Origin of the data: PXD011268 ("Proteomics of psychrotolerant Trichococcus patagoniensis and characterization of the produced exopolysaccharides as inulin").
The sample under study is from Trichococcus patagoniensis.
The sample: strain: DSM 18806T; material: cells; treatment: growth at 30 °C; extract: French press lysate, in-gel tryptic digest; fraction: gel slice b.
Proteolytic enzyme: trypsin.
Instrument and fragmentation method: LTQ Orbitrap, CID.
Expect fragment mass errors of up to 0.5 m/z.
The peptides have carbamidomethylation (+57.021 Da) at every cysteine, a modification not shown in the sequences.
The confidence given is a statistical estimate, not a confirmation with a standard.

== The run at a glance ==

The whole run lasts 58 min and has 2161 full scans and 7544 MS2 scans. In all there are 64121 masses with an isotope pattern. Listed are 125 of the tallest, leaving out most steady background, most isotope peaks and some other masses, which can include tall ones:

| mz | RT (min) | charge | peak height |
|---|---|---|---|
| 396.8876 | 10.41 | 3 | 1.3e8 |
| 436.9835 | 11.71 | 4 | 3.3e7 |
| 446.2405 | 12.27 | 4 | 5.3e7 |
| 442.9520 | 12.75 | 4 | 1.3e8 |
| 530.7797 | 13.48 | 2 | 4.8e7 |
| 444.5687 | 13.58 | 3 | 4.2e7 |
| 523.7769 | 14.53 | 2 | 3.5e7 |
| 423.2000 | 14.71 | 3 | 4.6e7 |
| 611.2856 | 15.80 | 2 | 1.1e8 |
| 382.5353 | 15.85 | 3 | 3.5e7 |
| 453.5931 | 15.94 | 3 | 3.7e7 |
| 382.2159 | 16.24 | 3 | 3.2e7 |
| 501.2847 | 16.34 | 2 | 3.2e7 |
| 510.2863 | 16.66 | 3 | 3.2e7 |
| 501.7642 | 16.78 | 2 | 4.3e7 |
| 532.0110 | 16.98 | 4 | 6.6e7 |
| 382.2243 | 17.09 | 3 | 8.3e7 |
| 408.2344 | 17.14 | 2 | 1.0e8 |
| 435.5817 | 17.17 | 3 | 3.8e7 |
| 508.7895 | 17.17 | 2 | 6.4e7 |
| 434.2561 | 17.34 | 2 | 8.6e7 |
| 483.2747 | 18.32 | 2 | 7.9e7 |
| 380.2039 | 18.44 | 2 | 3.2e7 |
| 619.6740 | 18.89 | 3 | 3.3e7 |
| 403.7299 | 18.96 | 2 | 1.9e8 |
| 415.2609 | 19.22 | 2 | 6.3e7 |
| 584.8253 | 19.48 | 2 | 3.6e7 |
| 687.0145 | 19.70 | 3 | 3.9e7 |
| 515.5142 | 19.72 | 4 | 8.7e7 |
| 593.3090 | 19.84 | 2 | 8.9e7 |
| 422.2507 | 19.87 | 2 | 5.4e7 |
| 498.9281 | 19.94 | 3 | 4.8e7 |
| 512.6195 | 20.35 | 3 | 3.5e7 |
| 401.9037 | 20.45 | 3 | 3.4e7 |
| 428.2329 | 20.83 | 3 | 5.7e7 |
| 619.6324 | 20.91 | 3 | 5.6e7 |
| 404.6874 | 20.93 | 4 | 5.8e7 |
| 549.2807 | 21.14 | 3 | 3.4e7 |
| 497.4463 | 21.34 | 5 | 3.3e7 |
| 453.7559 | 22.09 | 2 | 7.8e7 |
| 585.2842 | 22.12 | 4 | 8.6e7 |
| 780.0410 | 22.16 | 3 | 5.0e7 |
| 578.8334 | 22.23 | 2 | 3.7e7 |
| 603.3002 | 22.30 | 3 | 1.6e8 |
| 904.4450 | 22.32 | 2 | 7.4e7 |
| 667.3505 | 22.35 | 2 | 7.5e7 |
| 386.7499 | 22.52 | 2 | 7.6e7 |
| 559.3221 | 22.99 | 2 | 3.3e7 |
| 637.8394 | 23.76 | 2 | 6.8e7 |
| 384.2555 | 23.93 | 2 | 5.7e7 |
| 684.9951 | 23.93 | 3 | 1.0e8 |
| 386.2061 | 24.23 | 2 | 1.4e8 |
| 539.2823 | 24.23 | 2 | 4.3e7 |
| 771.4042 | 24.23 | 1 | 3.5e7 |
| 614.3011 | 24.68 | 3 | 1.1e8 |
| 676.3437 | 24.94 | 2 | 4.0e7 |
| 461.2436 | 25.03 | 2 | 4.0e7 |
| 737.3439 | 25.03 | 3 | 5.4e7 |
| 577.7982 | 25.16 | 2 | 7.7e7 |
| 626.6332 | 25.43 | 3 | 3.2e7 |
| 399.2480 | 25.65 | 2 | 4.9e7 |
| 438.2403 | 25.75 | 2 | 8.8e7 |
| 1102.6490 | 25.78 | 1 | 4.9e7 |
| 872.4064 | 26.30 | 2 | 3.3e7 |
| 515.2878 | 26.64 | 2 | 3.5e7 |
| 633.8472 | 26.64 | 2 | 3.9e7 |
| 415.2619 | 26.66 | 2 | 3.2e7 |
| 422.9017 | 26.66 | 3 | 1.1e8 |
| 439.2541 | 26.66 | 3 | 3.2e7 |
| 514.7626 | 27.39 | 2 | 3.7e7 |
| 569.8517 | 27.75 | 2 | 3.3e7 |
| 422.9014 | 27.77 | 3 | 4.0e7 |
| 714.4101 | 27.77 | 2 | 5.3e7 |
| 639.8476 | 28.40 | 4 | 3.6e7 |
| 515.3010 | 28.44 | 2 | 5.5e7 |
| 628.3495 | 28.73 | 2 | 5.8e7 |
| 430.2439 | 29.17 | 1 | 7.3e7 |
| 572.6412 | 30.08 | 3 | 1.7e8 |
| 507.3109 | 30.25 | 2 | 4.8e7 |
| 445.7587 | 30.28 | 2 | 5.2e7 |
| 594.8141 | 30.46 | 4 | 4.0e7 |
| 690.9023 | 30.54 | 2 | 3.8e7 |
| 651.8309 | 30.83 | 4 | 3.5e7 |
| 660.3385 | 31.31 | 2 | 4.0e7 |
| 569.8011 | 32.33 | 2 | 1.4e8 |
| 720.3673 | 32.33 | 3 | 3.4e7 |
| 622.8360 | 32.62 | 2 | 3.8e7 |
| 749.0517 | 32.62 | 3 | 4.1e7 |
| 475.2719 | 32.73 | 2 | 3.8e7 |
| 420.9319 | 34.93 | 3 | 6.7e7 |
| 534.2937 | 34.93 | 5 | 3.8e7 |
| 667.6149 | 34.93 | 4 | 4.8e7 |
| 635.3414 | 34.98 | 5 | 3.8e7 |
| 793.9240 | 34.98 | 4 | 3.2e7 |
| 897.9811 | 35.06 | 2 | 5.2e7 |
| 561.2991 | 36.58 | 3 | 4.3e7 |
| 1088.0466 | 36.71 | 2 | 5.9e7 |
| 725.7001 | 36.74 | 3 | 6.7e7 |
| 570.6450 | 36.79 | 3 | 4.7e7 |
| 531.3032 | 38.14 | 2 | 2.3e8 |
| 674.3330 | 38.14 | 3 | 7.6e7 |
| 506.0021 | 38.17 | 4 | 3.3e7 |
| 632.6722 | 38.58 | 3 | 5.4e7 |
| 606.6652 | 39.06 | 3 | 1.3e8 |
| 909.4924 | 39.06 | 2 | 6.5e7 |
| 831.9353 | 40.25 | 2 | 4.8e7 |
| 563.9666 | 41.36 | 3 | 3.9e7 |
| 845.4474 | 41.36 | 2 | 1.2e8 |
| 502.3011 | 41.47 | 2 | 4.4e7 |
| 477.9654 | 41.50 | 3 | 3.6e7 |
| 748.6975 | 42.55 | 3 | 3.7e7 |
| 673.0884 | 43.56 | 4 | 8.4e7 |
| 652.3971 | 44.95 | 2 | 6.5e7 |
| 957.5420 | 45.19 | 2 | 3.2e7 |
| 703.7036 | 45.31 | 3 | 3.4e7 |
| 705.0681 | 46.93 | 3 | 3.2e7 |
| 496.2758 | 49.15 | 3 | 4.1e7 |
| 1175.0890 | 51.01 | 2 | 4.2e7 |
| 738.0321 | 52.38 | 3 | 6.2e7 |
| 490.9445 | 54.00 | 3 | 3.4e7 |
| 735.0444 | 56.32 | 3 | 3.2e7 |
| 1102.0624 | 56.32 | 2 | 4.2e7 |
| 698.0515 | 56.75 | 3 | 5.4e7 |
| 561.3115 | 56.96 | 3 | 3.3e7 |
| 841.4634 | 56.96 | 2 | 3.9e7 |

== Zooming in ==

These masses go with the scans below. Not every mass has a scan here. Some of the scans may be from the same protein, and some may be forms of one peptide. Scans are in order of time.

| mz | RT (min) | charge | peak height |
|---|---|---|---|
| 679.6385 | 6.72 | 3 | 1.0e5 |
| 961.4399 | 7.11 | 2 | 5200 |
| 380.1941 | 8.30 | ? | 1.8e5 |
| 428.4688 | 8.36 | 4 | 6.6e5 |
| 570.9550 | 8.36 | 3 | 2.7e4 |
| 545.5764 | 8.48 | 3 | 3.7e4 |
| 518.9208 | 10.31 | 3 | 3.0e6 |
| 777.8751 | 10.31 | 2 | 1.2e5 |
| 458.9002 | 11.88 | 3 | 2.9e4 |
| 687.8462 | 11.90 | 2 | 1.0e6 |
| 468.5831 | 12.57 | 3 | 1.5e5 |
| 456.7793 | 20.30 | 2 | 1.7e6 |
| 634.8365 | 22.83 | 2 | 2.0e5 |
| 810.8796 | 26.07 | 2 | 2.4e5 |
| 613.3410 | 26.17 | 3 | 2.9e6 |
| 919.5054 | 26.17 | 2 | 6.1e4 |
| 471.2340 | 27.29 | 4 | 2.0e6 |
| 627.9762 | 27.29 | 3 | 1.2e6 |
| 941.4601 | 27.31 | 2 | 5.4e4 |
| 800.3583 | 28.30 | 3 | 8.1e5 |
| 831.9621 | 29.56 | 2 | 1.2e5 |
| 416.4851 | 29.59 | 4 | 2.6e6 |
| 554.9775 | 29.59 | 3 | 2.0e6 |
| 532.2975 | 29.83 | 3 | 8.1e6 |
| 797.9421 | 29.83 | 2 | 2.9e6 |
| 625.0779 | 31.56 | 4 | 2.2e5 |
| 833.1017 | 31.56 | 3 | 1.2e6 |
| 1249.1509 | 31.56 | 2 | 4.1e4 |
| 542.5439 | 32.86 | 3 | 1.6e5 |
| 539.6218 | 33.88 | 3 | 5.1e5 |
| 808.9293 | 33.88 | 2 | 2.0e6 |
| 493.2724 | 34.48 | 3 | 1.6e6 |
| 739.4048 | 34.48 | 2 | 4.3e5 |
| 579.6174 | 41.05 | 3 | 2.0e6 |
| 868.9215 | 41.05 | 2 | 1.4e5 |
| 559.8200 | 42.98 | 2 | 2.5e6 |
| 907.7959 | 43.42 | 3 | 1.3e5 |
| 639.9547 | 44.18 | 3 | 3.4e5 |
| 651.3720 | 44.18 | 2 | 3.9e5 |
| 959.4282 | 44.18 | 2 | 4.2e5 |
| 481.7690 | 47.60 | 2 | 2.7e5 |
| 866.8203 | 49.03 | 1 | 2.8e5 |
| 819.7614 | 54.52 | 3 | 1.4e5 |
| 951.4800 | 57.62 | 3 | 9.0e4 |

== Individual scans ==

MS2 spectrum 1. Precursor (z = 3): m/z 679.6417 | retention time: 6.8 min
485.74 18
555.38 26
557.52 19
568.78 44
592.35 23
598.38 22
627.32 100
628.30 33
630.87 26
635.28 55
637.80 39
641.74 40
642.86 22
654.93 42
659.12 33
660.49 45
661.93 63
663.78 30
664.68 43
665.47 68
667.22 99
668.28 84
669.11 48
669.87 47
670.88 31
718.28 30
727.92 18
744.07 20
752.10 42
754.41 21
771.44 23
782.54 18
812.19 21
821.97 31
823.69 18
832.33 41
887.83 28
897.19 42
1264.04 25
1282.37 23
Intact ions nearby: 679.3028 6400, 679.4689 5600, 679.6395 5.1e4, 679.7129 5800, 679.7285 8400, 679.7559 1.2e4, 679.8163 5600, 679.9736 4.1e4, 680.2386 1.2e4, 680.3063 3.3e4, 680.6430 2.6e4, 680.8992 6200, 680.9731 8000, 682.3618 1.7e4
Rank 1: DEECKTCSGSGAKPGTQPK - 0.99
Protein: Chaperone protein DnaJ (dnaJ, A0A2T5ILN7)
Fragment ions: 627.32 y(6) | 485.74 y(10)(2+) | 637.80 y(13)(2+) | 832.33 y(16)(2+) | 555.38 y(16)(3+) | 1282.37 b(12) | 641.74 b(12)(2+) | 754.41 b(14)(2+) | 897.19 y(17)(2+) or b(17)(2+) | 628.30 y(6) iso1

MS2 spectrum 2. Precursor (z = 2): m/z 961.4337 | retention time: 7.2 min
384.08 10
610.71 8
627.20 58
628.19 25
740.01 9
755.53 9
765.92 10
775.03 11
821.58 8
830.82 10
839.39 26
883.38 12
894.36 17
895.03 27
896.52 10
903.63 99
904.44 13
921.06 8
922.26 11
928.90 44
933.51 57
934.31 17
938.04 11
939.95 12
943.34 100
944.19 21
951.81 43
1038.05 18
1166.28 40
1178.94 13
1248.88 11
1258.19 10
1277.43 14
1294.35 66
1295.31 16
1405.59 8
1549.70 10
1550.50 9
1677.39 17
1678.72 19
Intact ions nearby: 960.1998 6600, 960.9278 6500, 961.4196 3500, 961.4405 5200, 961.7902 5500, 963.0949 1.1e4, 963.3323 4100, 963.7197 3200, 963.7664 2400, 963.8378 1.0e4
Rank 1: EECKTCSGSGAKPGTQPK - 0.85 / something unlisted - 0.15
Protein: Chaperone protein DnaJ (dnaJ, A0A2T5ILN7)
Fragment ions: 627.20 y(6) | 755.53 y(7) | 883.38 y(9) | 895.03 b(7) | 1678.72 b(16) | 1277.43 b(12)-H2O | 628.19 y(6) iso1

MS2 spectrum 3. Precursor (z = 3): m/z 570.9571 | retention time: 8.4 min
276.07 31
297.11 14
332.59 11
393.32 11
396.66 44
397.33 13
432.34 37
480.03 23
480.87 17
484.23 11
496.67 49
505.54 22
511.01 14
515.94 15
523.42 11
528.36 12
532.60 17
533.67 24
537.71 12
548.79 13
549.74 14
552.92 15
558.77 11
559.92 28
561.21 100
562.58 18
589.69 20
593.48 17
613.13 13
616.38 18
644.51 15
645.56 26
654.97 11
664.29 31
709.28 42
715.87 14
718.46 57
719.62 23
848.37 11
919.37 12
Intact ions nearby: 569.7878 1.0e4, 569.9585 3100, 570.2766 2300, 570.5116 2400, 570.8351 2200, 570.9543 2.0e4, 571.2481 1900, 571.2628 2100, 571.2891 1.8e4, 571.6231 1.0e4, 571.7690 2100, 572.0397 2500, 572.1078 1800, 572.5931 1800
Rank 1: RDAHIAQAEADKETR - 0.99
Protein: Flotillin (C8U37_10422, A0A2T5INH4)
Fragment ions: 276.07 y(2) | 848.37 y(7) | 919.37 y(8) | 559.92 y(10)(2+) | 616.38 y(11)(2+) | 593.48 b(5) | 297.11 b(5)(2+) | 664.29 b(6) | 396.66 b(7)(2+) | 432.34 b(8)(2+) | 496.67 b(9)(2+) | 532.60 b(10)(2+) | 589.69 b(11)(2+) | 718.46 b(13)(2+) | 523.42 b(10)-H2O(2+)

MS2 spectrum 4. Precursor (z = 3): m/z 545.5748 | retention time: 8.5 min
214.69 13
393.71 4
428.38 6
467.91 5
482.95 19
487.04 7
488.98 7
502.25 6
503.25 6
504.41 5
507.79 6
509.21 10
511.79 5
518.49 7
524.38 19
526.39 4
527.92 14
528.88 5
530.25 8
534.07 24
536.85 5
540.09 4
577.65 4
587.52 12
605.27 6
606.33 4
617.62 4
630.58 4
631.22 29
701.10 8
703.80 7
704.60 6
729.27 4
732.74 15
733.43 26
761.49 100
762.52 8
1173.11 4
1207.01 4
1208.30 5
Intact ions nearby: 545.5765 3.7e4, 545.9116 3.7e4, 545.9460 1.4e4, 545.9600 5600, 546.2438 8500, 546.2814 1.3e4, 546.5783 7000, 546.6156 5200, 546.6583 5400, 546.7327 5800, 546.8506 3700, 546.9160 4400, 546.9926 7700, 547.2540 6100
Rank 1: LGGM(+15.99)SNSGEGGEDPRR - 0.90
Protein: Glutamate synthase (NADH) large subunit (C8U37_10539, A0A2T5IMV9)
Fragment ions: 428.38 y(3) | 214.69 y(3)(2+) | 729.27 y(6) | 393.71 y(7)(2+) | 487.04 y(9)(2+) | 530.25 y(10)(2+) | 587.52 y(11)(2+) | 631.22 y(12)(2+) | 732.74 y(14)(2+) | 488.98 y(14)(3+) | 761.49 y(15)(2+)

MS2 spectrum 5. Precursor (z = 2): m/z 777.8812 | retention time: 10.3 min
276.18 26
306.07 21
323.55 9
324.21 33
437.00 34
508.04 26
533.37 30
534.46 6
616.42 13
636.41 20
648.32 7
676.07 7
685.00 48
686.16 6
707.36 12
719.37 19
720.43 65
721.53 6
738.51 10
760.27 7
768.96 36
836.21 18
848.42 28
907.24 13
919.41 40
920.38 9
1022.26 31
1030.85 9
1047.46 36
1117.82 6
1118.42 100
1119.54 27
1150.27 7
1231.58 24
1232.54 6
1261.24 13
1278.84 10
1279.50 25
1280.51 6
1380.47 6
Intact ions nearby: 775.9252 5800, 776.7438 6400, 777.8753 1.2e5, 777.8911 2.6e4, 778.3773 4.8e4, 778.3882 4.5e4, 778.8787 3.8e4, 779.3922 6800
Against scan 3, the neutral mass is about 156.10 Da lighter. Recurring here: scan 3's y(2), y(7), y(8) and y(11)(2+). Moved by the same mass: that scan's b(5) to 437.00 (b(4) here), b(6) to 508.04 (b(5) here).
Rank 1: DAHIAQAEADKETR - 0.99
Protein: Flotillin (C8U37_10422, A0A2T5INH4)
Fragment ions: 276.18 y(2) | 533.37 y(4) | 648.32 y(5) | 719.37 y(6) | 848.42 y(7) | 919.41 y(8) | 1047.46 y(9) | 1118.42 y(10) | 1231.58 y(11) | 616.42 y(11)(2+) | 685.00 y(12)(2+) | 720.43 y(13)(2+) | 324.21 b(3) | 437.00 b(4) | 508.04 b(5) | 636.41 b(6) | 707.36 b(7) | 836.21 b(8) | 907.24 b(9) | 1022.26 b(10) | 1150.27 b(11) | 1279.50 b(12) | 1380.47 b(13) | 676.07 y(12)-H2O(2+) | 306.07 b(3)-H2O | 768.96 precursor-H2O(2+) | 534.46 y(4) iso1 | 920.38 y(8) iso1 | 1119.54 y(10) iso1 | 1232.54 y(11) iso1 | 1280.51 b(12) iso1

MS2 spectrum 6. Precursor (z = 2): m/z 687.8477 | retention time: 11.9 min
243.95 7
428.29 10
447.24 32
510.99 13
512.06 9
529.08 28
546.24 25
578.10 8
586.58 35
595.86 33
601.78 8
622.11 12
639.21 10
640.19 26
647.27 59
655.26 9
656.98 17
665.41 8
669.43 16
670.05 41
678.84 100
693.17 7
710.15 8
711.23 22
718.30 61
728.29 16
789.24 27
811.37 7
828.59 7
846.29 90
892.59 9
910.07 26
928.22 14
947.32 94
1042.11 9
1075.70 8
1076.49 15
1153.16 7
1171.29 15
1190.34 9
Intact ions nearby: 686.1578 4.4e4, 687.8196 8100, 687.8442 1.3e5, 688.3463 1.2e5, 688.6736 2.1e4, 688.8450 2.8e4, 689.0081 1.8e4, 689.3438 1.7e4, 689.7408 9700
Rank 1: LANETGAATVNEGK - 0.99
Protein: PTS system IIC component (Gat family) (C8U37_110108, A0A2T5IK24)
Fragment ions: 447.24 y(4) | 546.24 y(5) | 647.27 y(6) | 718.30 y(7) | 789.24 y(8) | 846.29 y(9) | 947.32 y(10) | 1076.49 y(11) | 1190.34 y(12) | 595.86 y(12)(2+) | 428.29 b(4) | 529.08 b(5) | 728.29 b(8) | 928.22 b(10) | 1171.29 b(12) | 828.59 y(9)-H2O | 510.99 b(5)-H2O | 639.21 b(7)-H2O | 640.19 b(7)-NH3 | 710.15 b(8)-H2O | 711.23 b(8)-NH3 | 811.37 b(9)-H2O | 678.84 precursor-H2O(2+)

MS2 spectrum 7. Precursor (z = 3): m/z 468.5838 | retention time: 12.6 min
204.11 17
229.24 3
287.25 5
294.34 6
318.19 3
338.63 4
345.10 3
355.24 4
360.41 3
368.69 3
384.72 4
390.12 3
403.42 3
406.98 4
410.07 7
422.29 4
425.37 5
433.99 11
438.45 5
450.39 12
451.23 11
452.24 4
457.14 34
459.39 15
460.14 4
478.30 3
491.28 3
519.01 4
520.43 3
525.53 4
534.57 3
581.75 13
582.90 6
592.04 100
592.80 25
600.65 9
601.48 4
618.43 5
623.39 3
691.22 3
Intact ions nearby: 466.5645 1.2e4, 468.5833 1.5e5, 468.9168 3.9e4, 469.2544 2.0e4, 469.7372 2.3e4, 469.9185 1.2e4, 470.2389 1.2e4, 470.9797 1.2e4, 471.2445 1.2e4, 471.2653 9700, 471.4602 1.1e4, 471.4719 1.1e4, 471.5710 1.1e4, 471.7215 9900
Rank 1: unknown

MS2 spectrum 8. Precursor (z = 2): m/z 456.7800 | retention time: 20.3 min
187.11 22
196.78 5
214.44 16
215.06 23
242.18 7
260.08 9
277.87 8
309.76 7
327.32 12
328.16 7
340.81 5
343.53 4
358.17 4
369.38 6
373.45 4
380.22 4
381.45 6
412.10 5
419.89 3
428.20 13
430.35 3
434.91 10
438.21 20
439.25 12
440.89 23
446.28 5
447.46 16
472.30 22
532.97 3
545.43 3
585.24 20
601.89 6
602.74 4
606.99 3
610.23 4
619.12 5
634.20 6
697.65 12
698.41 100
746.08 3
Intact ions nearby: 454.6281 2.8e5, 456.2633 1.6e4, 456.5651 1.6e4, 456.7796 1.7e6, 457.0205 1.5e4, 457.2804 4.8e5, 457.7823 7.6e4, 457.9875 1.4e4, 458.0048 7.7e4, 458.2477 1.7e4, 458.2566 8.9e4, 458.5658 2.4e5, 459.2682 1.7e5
Rank 1: TIILPNNK - 0.60 / something unlisted - 0.40
Protein: DhaL domain-containing protein (C8U37_12628, A0A2T5IAE7), if the peptide is right
Fragment ions: 472.30 y(4) | 585.24 y(5) | 698.41 y(6) | 215.06 b(2) | 328.16 b(3) | 358.17 y(3)-NH3 | 187.11 a(2)

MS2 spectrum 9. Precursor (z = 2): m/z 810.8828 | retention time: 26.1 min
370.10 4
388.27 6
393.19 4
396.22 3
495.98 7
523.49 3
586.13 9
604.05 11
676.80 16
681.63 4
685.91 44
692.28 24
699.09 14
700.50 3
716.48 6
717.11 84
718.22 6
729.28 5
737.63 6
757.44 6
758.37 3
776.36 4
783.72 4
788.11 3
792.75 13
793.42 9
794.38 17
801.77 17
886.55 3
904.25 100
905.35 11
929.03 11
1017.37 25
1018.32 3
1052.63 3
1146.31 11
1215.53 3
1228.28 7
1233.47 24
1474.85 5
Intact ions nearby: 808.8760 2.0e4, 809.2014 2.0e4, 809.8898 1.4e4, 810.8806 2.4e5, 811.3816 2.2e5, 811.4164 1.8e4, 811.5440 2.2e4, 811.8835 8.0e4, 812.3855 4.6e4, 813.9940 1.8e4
Rank 1: YSHSEIPDSPDFVK - 0.99
Protein: Acetolactate synthase (C8U37_10844, A0A2T5IKX7)
Fragment ions: 393.19 y(3) | 692.28 y(6) | 904.25 y(8) | 1017.37 y(9) | 1146.31 y(10) | 1233.47 y(11) | 685.91 y(12)(2+) | 729.28 y(13)(2+) | 604.05 b(5) | 717.11 b(6) | 1228.28 b(11) | 737.63 b(13)(2+) | 1215.53 y(11)-H2O | 676.80 y(12)-H2O(2+) | 370.10 b(3)-H2O | 586.13 b(5)-H2O | 699.09 b(6)-H2O | 801.77 precursor-H2O(2+) | 718.22 b(6) iso1 | 905.35 y(8) iso1 | 1018.32 y(9) iso1

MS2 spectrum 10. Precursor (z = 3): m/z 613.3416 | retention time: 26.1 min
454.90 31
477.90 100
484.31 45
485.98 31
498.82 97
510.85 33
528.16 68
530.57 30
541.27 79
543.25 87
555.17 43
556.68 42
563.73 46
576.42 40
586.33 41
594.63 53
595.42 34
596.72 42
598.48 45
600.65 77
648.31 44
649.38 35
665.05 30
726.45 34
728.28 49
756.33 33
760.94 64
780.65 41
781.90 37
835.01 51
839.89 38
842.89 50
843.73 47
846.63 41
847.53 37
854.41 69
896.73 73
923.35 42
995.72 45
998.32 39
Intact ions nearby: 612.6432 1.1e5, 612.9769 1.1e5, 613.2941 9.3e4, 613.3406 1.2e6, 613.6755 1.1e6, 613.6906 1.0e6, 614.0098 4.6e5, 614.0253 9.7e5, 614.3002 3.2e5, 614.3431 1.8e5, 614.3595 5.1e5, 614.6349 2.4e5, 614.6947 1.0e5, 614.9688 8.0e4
Rank 1: SRALIIGAGGVSNVVCHK - 0.90
Protein: Carboxynorspermidine dehydrogenase (C8U37_12522, A0A2T5IAU4)
Fragment ions: 543.25 y(4) | 756.33 y(6) | 896.73 b(10) | 995.72 b(11) | 846.63 b(17)(2+)

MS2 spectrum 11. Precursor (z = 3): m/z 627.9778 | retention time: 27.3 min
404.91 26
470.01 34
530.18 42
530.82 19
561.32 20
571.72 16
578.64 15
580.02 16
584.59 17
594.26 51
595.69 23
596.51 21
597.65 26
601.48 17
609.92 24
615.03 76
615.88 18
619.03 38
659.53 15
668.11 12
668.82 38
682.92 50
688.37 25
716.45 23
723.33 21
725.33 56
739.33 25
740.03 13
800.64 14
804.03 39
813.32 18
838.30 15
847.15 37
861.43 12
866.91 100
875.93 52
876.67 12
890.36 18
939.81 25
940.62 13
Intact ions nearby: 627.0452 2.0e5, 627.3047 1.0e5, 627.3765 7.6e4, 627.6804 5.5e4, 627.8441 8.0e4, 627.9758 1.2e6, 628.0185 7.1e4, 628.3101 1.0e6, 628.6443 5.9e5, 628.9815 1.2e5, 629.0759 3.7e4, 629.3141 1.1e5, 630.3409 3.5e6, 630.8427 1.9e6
Rank 1: CDEIKDRIESGIYAGR - 0.90
Protein: Carboxynorspermidine dehydrogenase (C8U37_12522, A0A2T5IAU4)
Fragment ions: 723.33 y(7) | 619.03 y(11)(2+) | 682.92 y(12)(2+) | 739.33 y(13)(2+) | 804.03 y(14)(2+) | 861.43 y(15)(2+) | 404.91 b(3) | 615.03 b(10)-H2O(2+) | 561.32 y(10)(2+) or y(5)-H2O

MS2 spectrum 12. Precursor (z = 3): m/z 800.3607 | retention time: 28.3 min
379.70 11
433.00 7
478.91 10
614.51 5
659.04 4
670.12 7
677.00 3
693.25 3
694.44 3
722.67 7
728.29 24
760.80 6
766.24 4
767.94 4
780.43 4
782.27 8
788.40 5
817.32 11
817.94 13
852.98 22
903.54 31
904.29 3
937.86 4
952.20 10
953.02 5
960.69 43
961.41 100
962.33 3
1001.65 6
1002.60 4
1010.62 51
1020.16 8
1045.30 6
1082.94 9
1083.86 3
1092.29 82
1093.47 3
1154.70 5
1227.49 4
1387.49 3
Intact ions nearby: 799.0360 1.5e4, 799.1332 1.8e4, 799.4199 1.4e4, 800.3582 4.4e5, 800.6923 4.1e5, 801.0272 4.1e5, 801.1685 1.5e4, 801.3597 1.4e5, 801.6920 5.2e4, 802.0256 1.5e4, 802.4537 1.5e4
Rank 1: TDYVDTANYEPEDTAKFEYK - 0.99
Protein: Carboxynorspermidine dehydrogenase (C8U37_12522, A0A2T5IAU4)
Fragment ions: 1227.49 y(10) | 817.32 y(13)(2+) | 852.98 y(14)(2+) | 903.54 y(15)(2+) | 961.41 y(16)(2+) | 1010.62 y(17)(2+) | 1092.29 y(18)(2+) | 728.29 y(18)(3+) | 379.70 b(3) | 478.91 b(4) | 766.24 b(7) | 1045.30 b(18)(2+) | 1082.94 y(18)-H2O(2+) | 677.00 b(6)-H2O | 952.20 y(16)-NH3(2+) or y(16)-H2O(2+)

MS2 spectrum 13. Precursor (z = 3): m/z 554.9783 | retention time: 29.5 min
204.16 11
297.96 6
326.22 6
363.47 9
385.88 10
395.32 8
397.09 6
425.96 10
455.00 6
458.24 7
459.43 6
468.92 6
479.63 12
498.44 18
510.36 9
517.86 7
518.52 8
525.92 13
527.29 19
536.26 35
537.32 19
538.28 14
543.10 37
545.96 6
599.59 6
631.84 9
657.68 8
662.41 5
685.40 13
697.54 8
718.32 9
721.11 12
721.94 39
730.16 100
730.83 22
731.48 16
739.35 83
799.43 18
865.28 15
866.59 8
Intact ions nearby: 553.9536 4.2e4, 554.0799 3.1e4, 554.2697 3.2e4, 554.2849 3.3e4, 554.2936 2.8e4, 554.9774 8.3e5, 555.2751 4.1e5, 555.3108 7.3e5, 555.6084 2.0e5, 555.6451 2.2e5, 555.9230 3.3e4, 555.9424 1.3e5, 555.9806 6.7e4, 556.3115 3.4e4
Rank 1: GKTNIGNIFTGIKDGK - 0.90
Protein: Carboxynorspermidine dehydrogenase (C8U37_12522, A0A2T5IAU4)
Fragment ions: 204.16 y(2) | 718.32 y(7) | 865.28 y(8) | 631.84 y(12)(2+) | 739.35 y(14)(2+) | 536.26 y(15)(3+) | 685.40 b(7) | 730.16 b(14)(2+)

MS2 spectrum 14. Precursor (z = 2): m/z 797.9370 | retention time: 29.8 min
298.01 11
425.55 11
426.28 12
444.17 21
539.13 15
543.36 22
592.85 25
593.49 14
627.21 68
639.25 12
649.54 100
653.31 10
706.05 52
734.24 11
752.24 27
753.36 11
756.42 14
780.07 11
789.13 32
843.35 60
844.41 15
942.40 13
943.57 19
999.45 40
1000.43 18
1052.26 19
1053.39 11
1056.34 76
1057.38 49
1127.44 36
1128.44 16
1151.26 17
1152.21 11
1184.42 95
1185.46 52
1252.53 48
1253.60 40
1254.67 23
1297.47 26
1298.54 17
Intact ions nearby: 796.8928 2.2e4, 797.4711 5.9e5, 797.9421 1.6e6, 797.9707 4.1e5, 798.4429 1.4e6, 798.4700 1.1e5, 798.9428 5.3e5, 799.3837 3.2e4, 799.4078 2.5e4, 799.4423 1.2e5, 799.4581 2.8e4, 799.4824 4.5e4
Compared with scan 10, this peptide measures about 243.14 Da lighter. The peaks in common include scan 10's y(4) and y(6). Shifted by that mass: scan 10's b(10) to 653.31 (b(8) here), b(11) to 752.24 (b(9) here).
Rank 1: ALIIGAGGVSNVVCHK - 0.99
Protein: Carboxynorspermidine dehydrogenase (C8U37_12522, A0A2T5IAU4)
Fragment ions: 444.17 y(3) | 543.36 y(4) | 756.42 y(6) | 843.35 y(7) | 942.40 y(8) | 999.45 y(9) | 1056.34 y(10) | 1127.44 y(11) | 1184.42 y(12) | 592.85 y(12)(2+) | 1297.47 y(13) | 649.54 y(13)(2+) | 706.05 y(14)(2+) | 298.01 b(3) | 539.13 b(6) | 653.31 b(8) | 752.24 b(9) | 1052.26 b(12) | 734.24 b(9)-H2O | 789.13 precursor-H2O(2+) | 753.36 b(9) iso1 | 844.41 y(7) iso1 | 1000.43 y(9) iso1 | 1053.39 b(12) iso1 | 1057.38 y(10) iso1 | 1128.44 y(11) iso1 | 1185.46 y(12) iso1 | 1298.54 y(13) iso1

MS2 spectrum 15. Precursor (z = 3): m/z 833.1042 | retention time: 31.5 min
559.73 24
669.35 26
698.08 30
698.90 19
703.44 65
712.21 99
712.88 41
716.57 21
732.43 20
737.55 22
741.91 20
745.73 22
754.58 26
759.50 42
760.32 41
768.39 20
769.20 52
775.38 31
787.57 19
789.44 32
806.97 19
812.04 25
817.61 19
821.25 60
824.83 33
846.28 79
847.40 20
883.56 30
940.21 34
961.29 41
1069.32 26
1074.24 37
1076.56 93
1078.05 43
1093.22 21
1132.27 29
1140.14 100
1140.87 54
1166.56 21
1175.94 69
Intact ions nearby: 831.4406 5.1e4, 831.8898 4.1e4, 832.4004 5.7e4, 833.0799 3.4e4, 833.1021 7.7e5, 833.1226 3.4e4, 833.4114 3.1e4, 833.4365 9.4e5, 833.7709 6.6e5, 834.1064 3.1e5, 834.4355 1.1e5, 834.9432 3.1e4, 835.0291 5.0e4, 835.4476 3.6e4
Rank 1: AAAEPISNIDKITVIDGGNGSQGAAK - 0.90
Protein: Flotillin (C8U37_10422, A0A2T5INH4)
Fragment ions: 732.43 y(8) | 789.44 y(9) | 846.28 y(10) | 961.29 y(11) | 1074.24 y(12) | 1078.05 y(22)(2+) | 712.21 b(14)(2+) | 769.20 b(15)(2+) | 883.56 b(18)(2+) | 940.21 b(19)(2+) | 1076.56 b(22)(2+) | 1140.87 b(24)(2+) | 1175.94 b(25)(2+) | 806.97 y(17)-H2O(2+) | 817.61 b(16)-H2O(2+) | 847.40 y(10) iso1

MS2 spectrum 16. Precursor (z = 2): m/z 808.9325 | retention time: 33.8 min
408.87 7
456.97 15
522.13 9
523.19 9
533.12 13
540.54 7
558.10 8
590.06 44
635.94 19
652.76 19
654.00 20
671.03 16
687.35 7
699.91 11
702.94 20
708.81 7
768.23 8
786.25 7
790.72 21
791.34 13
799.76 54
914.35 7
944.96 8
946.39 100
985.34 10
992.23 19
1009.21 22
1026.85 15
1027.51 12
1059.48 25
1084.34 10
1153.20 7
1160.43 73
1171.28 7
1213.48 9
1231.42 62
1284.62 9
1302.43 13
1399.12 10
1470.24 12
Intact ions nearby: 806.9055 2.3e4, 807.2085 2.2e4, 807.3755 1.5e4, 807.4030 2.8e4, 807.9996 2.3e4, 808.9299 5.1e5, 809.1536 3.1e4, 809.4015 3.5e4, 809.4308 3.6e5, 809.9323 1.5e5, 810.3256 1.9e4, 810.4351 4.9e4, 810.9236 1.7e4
Rank 1: LSNAATIDQLGSDLAK - 0.99
Protein: DhaL domain-containing protein (C8U37_12628, A0A2T5IAE7)
Fragment ions: 533.12 y(5) | 590.06 y(6) | 702.94 y(7) | 946.39 y(9) | 1059.48 y(10) | 1160.43 y(11) | 1231.42 y(12) | 1302.43 y(13) | 708.81 y(14)(2+) | 456.97 b(5) | 558.10 b(6) | 671.03 b(7) | 786.25 b(8) | 914.35 b(9) | 1027.51 b(10) | 1084.34 b(11) | 1171.28 b(12) | 1213.48 y(12)-H2O | 654.00 b(7)-NH3 | 768.23 b(8)-H2O | 1009.21 b(10)-H2O | 1153.20 b(12)-H2O | 799.76 precursor-H2O(2+)

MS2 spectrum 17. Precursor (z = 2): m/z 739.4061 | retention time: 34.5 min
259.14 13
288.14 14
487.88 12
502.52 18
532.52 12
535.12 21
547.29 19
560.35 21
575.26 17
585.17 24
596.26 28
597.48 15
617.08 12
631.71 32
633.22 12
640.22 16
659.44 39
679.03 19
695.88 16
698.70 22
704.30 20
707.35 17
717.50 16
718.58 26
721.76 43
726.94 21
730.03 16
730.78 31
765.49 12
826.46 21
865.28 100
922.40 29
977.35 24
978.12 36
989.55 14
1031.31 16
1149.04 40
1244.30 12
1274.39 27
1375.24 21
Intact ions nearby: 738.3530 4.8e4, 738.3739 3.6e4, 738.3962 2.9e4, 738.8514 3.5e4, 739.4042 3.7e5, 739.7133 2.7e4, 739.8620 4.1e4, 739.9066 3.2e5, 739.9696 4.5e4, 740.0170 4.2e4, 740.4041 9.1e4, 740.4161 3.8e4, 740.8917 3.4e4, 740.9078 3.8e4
Rank 1: TNIGNIFTGIKDGK - 0.99
Protein: Carboxynorspermidine dehydrogenase (C8U37_12522, A0A2T5IAU4)
Fragment ions: 560.35 y(5) | 617.08 y(6) | 865.28 y(8) | 978.12 y(9) | 575.26 y(11)(2+) | 631.71 y(12)(2+) | 1031.31 b(10) | 1274.39 b(12) | 596.26 b(6)-NH3 | 585.17 a(6) | 730.03 precursor-H2O(2+)

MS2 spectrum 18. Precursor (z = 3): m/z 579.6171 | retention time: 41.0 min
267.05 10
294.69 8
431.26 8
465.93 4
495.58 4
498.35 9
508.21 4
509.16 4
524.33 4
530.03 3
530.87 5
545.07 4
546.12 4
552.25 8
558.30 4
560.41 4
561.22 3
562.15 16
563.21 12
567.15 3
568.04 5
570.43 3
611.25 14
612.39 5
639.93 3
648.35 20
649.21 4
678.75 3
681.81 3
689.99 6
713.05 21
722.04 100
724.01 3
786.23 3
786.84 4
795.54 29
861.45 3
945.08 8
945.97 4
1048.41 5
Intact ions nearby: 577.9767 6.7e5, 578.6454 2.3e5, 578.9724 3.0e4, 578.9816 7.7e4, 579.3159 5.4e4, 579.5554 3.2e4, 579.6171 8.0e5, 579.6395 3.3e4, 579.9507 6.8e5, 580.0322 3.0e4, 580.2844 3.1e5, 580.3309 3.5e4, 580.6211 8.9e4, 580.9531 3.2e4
Rank 1: FFM(+15.99)TFGESYLTHLK - 0.99
Protein: Carboxynorspermidine dehydrogenase (C8U37_12522, A0A2T5IAU4)
Fragment ions: 498.35 y(4) | 611.25 y(5) | 861.45 y(7) | 431.26 y(7)(2+) | 495.58 y(8)(2+) | 524.33 y(9)(2+) | 648.35 y(11)(2+) | 722.04 y(12)(2+) | 294.69 b(2) | 689.99 b(5) | 267.05 a(2) | 713.05 y(12)-H2O(2+) or y(12)-NH3(2+) | 795.54 y(13)(2+) or b(13)(2+) | 612.39 y(5) iso1

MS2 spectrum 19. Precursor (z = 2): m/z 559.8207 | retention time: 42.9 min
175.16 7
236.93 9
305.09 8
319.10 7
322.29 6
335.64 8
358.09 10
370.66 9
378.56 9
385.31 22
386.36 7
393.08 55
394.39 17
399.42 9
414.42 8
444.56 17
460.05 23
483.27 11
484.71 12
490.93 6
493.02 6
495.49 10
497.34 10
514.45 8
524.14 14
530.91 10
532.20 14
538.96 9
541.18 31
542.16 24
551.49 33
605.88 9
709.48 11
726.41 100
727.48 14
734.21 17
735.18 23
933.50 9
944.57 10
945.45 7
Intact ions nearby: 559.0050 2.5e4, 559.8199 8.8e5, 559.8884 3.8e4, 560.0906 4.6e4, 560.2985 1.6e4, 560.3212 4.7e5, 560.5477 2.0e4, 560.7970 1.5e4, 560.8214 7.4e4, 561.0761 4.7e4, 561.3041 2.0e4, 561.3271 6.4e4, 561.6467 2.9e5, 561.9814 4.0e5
Rank 1: RLDILDAFR - 0.95
Protein: DNA-directed RNA polymerase subunit beta' (rpoC, A0A2T5IJC0)
Fragment ions: 175.16 y(1) | 322.29 y(2) | 393.08 y(3) | 734.21 y(6) | 385.31 b(3) | 726.41 b(6) | 399.42 b(7)(2+) | 944.57 b(8) | 305.09 y(2)-NH3 | 709.48 b(6)-NH3 | 386.36 b(3) iso1 | 727.48 b(6) iso1

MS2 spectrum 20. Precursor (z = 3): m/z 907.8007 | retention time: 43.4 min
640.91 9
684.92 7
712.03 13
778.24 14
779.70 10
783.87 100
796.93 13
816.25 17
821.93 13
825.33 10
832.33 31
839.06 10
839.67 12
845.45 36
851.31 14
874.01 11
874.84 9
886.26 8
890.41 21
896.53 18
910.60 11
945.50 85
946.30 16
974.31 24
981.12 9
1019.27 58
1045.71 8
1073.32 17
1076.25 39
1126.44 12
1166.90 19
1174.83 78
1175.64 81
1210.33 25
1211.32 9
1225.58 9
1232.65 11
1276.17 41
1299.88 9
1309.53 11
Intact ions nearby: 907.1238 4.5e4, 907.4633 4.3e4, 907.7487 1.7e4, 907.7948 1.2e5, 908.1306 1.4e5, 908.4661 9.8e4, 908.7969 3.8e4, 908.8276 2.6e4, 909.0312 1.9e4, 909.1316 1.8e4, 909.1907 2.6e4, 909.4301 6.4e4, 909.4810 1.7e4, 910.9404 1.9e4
Rank 1: VASDPTNFAPEAVIVHVDIDNAELGK - 0.98
Protein: Acetolactate synthase (C8U37_10844, A0A2T5IKX7)
Fragment ions: 974.31 y(9) | 1073.32 y(10) | 1210.33 y(11) | 1309.53 y(12) | 796.93 y(15)(2+) | 945.50 y(18)(2+) | 1019.27 y(19)(2+) | 1076.25 y(20)(2+) | 1126.44 y(21)(2+) | 1174.83 y(22)(2+) | 783.87 y(22)(3+) | 1232.65 y(23)(2+) | 1276.17 y(24)(2+) | 684.92 b(7) | 832.33 b(8) | 825.33 b(16)(2+) | 1045.71 b(20)(2+) | 886.26 b(9)-NH3 | 1211.32 y(11) iso1

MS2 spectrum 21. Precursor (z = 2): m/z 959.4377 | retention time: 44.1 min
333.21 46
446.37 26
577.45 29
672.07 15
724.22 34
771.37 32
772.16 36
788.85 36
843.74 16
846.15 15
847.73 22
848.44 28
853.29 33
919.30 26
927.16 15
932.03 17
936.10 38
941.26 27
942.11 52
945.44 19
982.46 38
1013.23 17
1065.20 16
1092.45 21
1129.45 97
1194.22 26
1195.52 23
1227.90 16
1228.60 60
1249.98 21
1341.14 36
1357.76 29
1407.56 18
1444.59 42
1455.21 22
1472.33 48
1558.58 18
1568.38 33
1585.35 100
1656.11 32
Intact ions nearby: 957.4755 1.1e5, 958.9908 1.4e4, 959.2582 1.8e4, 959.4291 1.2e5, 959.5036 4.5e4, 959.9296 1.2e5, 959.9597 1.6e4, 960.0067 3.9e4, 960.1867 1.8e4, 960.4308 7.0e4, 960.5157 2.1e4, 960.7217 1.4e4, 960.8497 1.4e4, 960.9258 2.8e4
Rank 1: CAQNSEVFEEFMIASR - 0.90
Protein: Carboxynorspermidine dehydrogenase (C8U37_12522, A0A2T5IAU4)
Fragment ions: 333.21 y(3) | 446.37 y(4) | 577.45 y(5) | 724.22 y(6) | 853.29 y(7) | 982.46 y(8) | 1129.45 y(9) | 1228.60 y(10) | 1357.76 y(11) | 1444.59 y(12) | 1558.58 y(13) | 843.74 y(14)(2+) | 936.10 b(8) | 1065.20 b(9) | 1194.22 b(10) | 1472.33 b(12) | 1585.35 b(13) | 672.07 b(6)-H2O | 772.16 b(7)-NH3 | 919.30 b(8)-NH3

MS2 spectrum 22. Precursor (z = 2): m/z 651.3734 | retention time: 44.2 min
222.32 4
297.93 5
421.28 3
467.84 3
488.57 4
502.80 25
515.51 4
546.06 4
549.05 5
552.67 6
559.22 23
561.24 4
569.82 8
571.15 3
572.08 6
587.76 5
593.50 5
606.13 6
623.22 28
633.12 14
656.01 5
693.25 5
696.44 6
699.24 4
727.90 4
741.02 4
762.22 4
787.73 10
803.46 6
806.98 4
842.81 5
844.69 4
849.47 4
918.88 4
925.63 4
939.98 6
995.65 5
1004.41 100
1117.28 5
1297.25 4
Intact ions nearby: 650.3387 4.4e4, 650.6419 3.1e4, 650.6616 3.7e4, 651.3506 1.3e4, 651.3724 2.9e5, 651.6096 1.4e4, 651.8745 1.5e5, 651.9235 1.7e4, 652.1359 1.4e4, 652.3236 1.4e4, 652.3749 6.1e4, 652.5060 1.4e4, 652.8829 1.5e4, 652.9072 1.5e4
Rank 1: LAIPEEELLFK - 0.60 / something unlisted - 0.40
Protein: 6-phospho-beta-glucosidase (C8U37_12033, A0A2T5ID90), if the peptide is right
Fragment ions: 1004.41 y(8) | 502.80 y(8)(2+) | 1117.28 y(9) | 559.22 y(9)(2+) | 297.93 b(3)

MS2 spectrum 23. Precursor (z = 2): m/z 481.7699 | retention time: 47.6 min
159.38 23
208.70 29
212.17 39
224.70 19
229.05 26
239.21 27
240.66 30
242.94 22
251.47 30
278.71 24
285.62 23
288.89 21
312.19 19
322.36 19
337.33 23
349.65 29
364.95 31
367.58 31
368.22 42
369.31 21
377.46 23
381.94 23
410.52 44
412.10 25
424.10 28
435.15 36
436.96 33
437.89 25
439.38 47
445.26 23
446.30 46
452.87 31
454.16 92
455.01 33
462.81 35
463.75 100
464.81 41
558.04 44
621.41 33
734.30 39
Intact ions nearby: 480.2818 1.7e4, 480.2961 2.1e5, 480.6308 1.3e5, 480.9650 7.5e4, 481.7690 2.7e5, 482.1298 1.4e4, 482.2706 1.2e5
Rank 1: LDILDAFR - 0.90
Protein: DNA-directed RNA polymerase subunit beta' (rpoC, A0A2T5IJC0)
Fragment ions: 621.41 y(5) | 734.30 y(6) | 367.58 y(6)(2+) | 229.05 b(2)

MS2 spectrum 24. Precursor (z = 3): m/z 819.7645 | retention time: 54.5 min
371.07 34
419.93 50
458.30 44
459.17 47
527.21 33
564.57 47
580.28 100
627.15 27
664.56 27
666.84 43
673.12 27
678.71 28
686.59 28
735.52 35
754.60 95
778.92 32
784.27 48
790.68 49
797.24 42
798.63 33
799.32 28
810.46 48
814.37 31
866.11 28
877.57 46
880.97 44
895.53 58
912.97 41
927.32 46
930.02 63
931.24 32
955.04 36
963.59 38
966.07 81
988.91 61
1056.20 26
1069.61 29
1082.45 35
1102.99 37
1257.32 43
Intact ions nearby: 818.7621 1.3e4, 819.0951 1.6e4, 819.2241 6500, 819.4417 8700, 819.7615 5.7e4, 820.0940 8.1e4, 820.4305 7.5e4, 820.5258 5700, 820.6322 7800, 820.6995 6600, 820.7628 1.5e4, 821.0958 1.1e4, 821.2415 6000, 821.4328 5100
Rank 1: AGITALLGSGFDPGVTSVFSAYAQK - 0.90
Protein: Carboxynorspermidine dehydrogenase (C8U37_12522, A0A2T5IAU4)
Fragment ions: 580.28 y(5) | 814.37 y(7) | 735.52 y(14)(2+) | 880.97 y(17)(2+) | 966.07 y(19)(2+) | 527.21 b(6) | 784.27 b(9) | 678.71 b(15)(2+) | 1056.20 b(22)(2+) | 1257.32 y(12) or b(14)

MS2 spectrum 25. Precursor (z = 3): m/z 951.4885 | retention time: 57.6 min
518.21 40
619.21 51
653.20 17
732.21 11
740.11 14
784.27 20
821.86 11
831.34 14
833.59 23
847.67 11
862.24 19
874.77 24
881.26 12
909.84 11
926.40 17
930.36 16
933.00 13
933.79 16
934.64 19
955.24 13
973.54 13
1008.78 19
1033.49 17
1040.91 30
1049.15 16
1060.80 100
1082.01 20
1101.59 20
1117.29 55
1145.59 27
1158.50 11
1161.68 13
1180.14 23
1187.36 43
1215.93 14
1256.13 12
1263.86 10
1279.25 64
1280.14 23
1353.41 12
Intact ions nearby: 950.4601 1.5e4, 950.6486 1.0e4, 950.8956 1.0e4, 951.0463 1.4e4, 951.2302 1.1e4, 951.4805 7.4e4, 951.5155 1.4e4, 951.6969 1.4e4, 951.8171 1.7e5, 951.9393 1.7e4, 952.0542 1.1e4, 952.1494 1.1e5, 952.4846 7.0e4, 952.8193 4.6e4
Rank 1: EVGSQAVSYTTGVPAMIGAAMVLTGQWK - 0.90
Protein: Carboxynorspermidine dehydrogenase (C8U37_12522, A0A2T5IAU4)
Fragment ions: 518.21 y(4) | 619.21 y(5) | 732.21 y(6) | 831.34 y(7) | 1033.49 y(9) | 874.77 b(18)(2+) | 1060.80 b(22)(2+) | 1117.29 b(23)(2+) | 653.20 b(7)-H2O | 1187.36 b(25)-H2O(2+)

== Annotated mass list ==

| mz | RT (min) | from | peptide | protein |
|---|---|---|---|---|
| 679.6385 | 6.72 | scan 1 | DEECKTCSGSGAKPGTQPK | dnaJ |
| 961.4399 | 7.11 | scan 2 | EECKTCSGSGAKPGTQPK | dnaJ |
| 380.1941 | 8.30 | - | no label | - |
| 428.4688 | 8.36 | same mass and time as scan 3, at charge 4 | RDAHIAQAEADKETR | Flotillin (A0A2T5INH4) |
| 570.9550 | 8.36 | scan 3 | RDAHIAQAEADKETR | Flotillin (A0A2T5INH4) |
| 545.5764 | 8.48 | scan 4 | LGGM(+15.99)SNSGEGGEDPRR | Glutamate synthase (NADH) large subunit (A0A2T5IMV9) |
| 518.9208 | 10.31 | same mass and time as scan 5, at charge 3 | DAHIAQAEADKETR | Flotillin (A0A2T5INH4) |
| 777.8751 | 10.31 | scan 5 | DAHIAQAEADKETR | Flotillin (A0A2T5INH4) |
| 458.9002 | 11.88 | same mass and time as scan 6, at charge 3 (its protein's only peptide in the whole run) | LANETGAATVNEGK | PTS system IIC component (Gat family) (A0A2T5IK24) (rests on one peptide) |
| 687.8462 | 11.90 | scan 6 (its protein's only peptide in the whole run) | LANETGAATVNEGK | PTS system IIC component (Gat family) (A0A2T5IK24) (rests on one peptide) |
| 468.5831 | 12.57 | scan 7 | no label | - |
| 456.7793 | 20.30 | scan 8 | TIILPNNK (uncertain) | DhaL domain-containing protein (A0A2T5IAE7), if the peptide is right |
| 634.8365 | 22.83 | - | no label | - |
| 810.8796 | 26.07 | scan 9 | YSHSEIPDSPDFVK | Acetolactate synthase (A0A2T5IKX7) |
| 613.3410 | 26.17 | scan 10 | SRALIIGAGGVSNVVCHK | Carboxynorspermidine dehydrogenase (A0A2T5IAU4) |
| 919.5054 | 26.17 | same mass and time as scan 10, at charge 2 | SRALIIGAGGVSNVVCHK | Carboxynorspermidine dehydrogenase (A0A2T5IAU4) |
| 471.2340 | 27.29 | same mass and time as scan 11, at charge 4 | CDEIKDRIESGIYAGR | Carboxynorspermidine dehydrogenase (A0A2T5IAU4) |
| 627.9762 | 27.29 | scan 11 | CDEIKDRIESGIYAGR | Carboxynorspermidine dehydrogenase (A0A2T5IAU4) |
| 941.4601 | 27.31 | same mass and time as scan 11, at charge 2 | CDEIKDRIESGIYAGR | Carboxynorspermidine dehydrogenase (A0A2T5IAU4) |
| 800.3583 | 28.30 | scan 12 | TDYVDTANYEPEDTAKFEYK | Carboxynorspermidine dehydrogenase (A0A2T5IAU4) |
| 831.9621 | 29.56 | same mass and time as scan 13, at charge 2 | GKTNIGNIFTGIKDGK | Carboxynorspermidine dehydrogenase (A0A2T5IAU4) |
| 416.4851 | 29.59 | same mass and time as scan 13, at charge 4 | GKTNIGNIFTGIKDGK | Carboxynorspermidine dehydrogenase (A0A2T5IAU4) |
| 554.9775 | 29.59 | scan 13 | GKTNIGNIFTGIKDGK | Carboxynorspermidine dehydrogenase (A0A2T5IAU4) |
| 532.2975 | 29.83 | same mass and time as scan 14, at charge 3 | ALIIGAGGVSNVVCHK | Carboxynorspermidine dehydrogenase (A0A2T5IAU4) |
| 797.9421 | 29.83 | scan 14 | ALIIGAGGVSNVVCHK | Carboxynorspermidine dehydrogenase (A0A2T5IAU4) |
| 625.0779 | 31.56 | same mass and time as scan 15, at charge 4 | AAAEPISNIDKITVIDGGNGSQGAAK | Flotillin (A0A2T5INH4) |
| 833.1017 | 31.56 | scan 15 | AAAEPISNIDKITVIDGGNGSQGAAK | Flotillin (A0A2T5INH4) |
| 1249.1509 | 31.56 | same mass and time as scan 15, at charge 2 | AAAEPISNIDKITVIDGGNGSQGAAK | Flotillin (A0A2T5INH4) |
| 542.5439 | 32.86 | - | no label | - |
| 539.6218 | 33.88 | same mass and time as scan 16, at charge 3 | LSNAATIDQLGSDLAK | DhaL domain-containing protein (A0A2T5IAE7) |
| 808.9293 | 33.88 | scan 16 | LSNAATIDQLGSDLAK | DhaL domain-containing protein (A0A2T5IAE7) |
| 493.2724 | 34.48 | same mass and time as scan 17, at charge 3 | TNIGNIFTGIKDGK | Carboxynorspermidine dehydrogenase (A0A2T5IAU4) |
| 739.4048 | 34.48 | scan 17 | TNIGNIFTGIKDGK | Carboxynorspermidine dehydrogenase (A0A2T5IAU4) |
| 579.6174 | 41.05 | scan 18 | FFM(+15.99)TFGESYLTHLK | Carboxynorspermidine dehydrogenase (A0A2T5IAU4) |
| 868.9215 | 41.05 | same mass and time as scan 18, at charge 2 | FFM(+15.99)TFGESYLTHLK | Carboxynorspermidine dehydrogenase (A0A2T5IAU4) |
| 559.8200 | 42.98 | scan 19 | RLDILDAFR | rpoC |
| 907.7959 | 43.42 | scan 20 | VASDPTNFAPEAVIVHVDIDNAELGK | Acetolactate synthase (A0A2T5IKX7) |
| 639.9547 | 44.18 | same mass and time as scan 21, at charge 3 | CAQNSEVFEEFMIASR | Carboxynorspermidine dehydrogenase (A0A2T5IAU4) |
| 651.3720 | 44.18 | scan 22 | LAIPEEELLFK (uncertain) | 6-phospho-beta-glucosidase (A0A2T5ID90), if the peptide is right |
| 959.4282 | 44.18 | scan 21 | CAQNSEVFEEFMIASR | Carboxynorspermidine dehydrogenase (A0A2T5IAU4) |
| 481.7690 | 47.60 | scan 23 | LDILDAFR | rpoC |
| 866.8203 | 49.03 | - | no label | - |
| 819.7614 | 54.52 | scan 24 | AGITALLGSGFDPGVTSVFSAYAQK | Carboxynorspermidine dehydrogenase (A0A2T5IAU4) |
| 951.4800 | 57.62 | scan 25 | EVGSQAVSYTTGVPAMIGAAMVLTGQWK | Carboxynorspermidine dehydrogenase (A0A2T5IAU4) |

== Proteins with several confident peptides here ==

- Scans 1 and 2: 2 peptides of Chaperone protein DnaJ (dnaJ, A0A2T5ILN7). These scans cover residues 146-164 of its 380 residues.
- Scans 3, 5 and 15: 3 peptides of Flotillin (C8U37_10422, A0A2T5INH4). These scans cover residues 212-226 and 405-430 of its 503 residues.
- Scans 9 and 20: 2 peptides of Acetolactate synthase (C8U37_10844, A0A2T5IKX7). These scans cover residues 292-317 and 493-506 of its 566 residues.
- Scans 10, 11, 12, 13, 14, 17, 18, 21, 24 and 25: 10 peptides of Carboxynorspermidine dehydrogenase (C8U37_12522, A0A2T5IAU4). These scans cover residues 2-35, 40-55, 104-123, 135-159, 252-265, 307-322 and 340-367 of its 403 residues.
- Scans 19 and 23: 2 peptides of DNA-directed RNA polymerase subunit beta' (rpoC, A0A2T5IJC0). These scans cover residues 209-217 of its 1214 residues.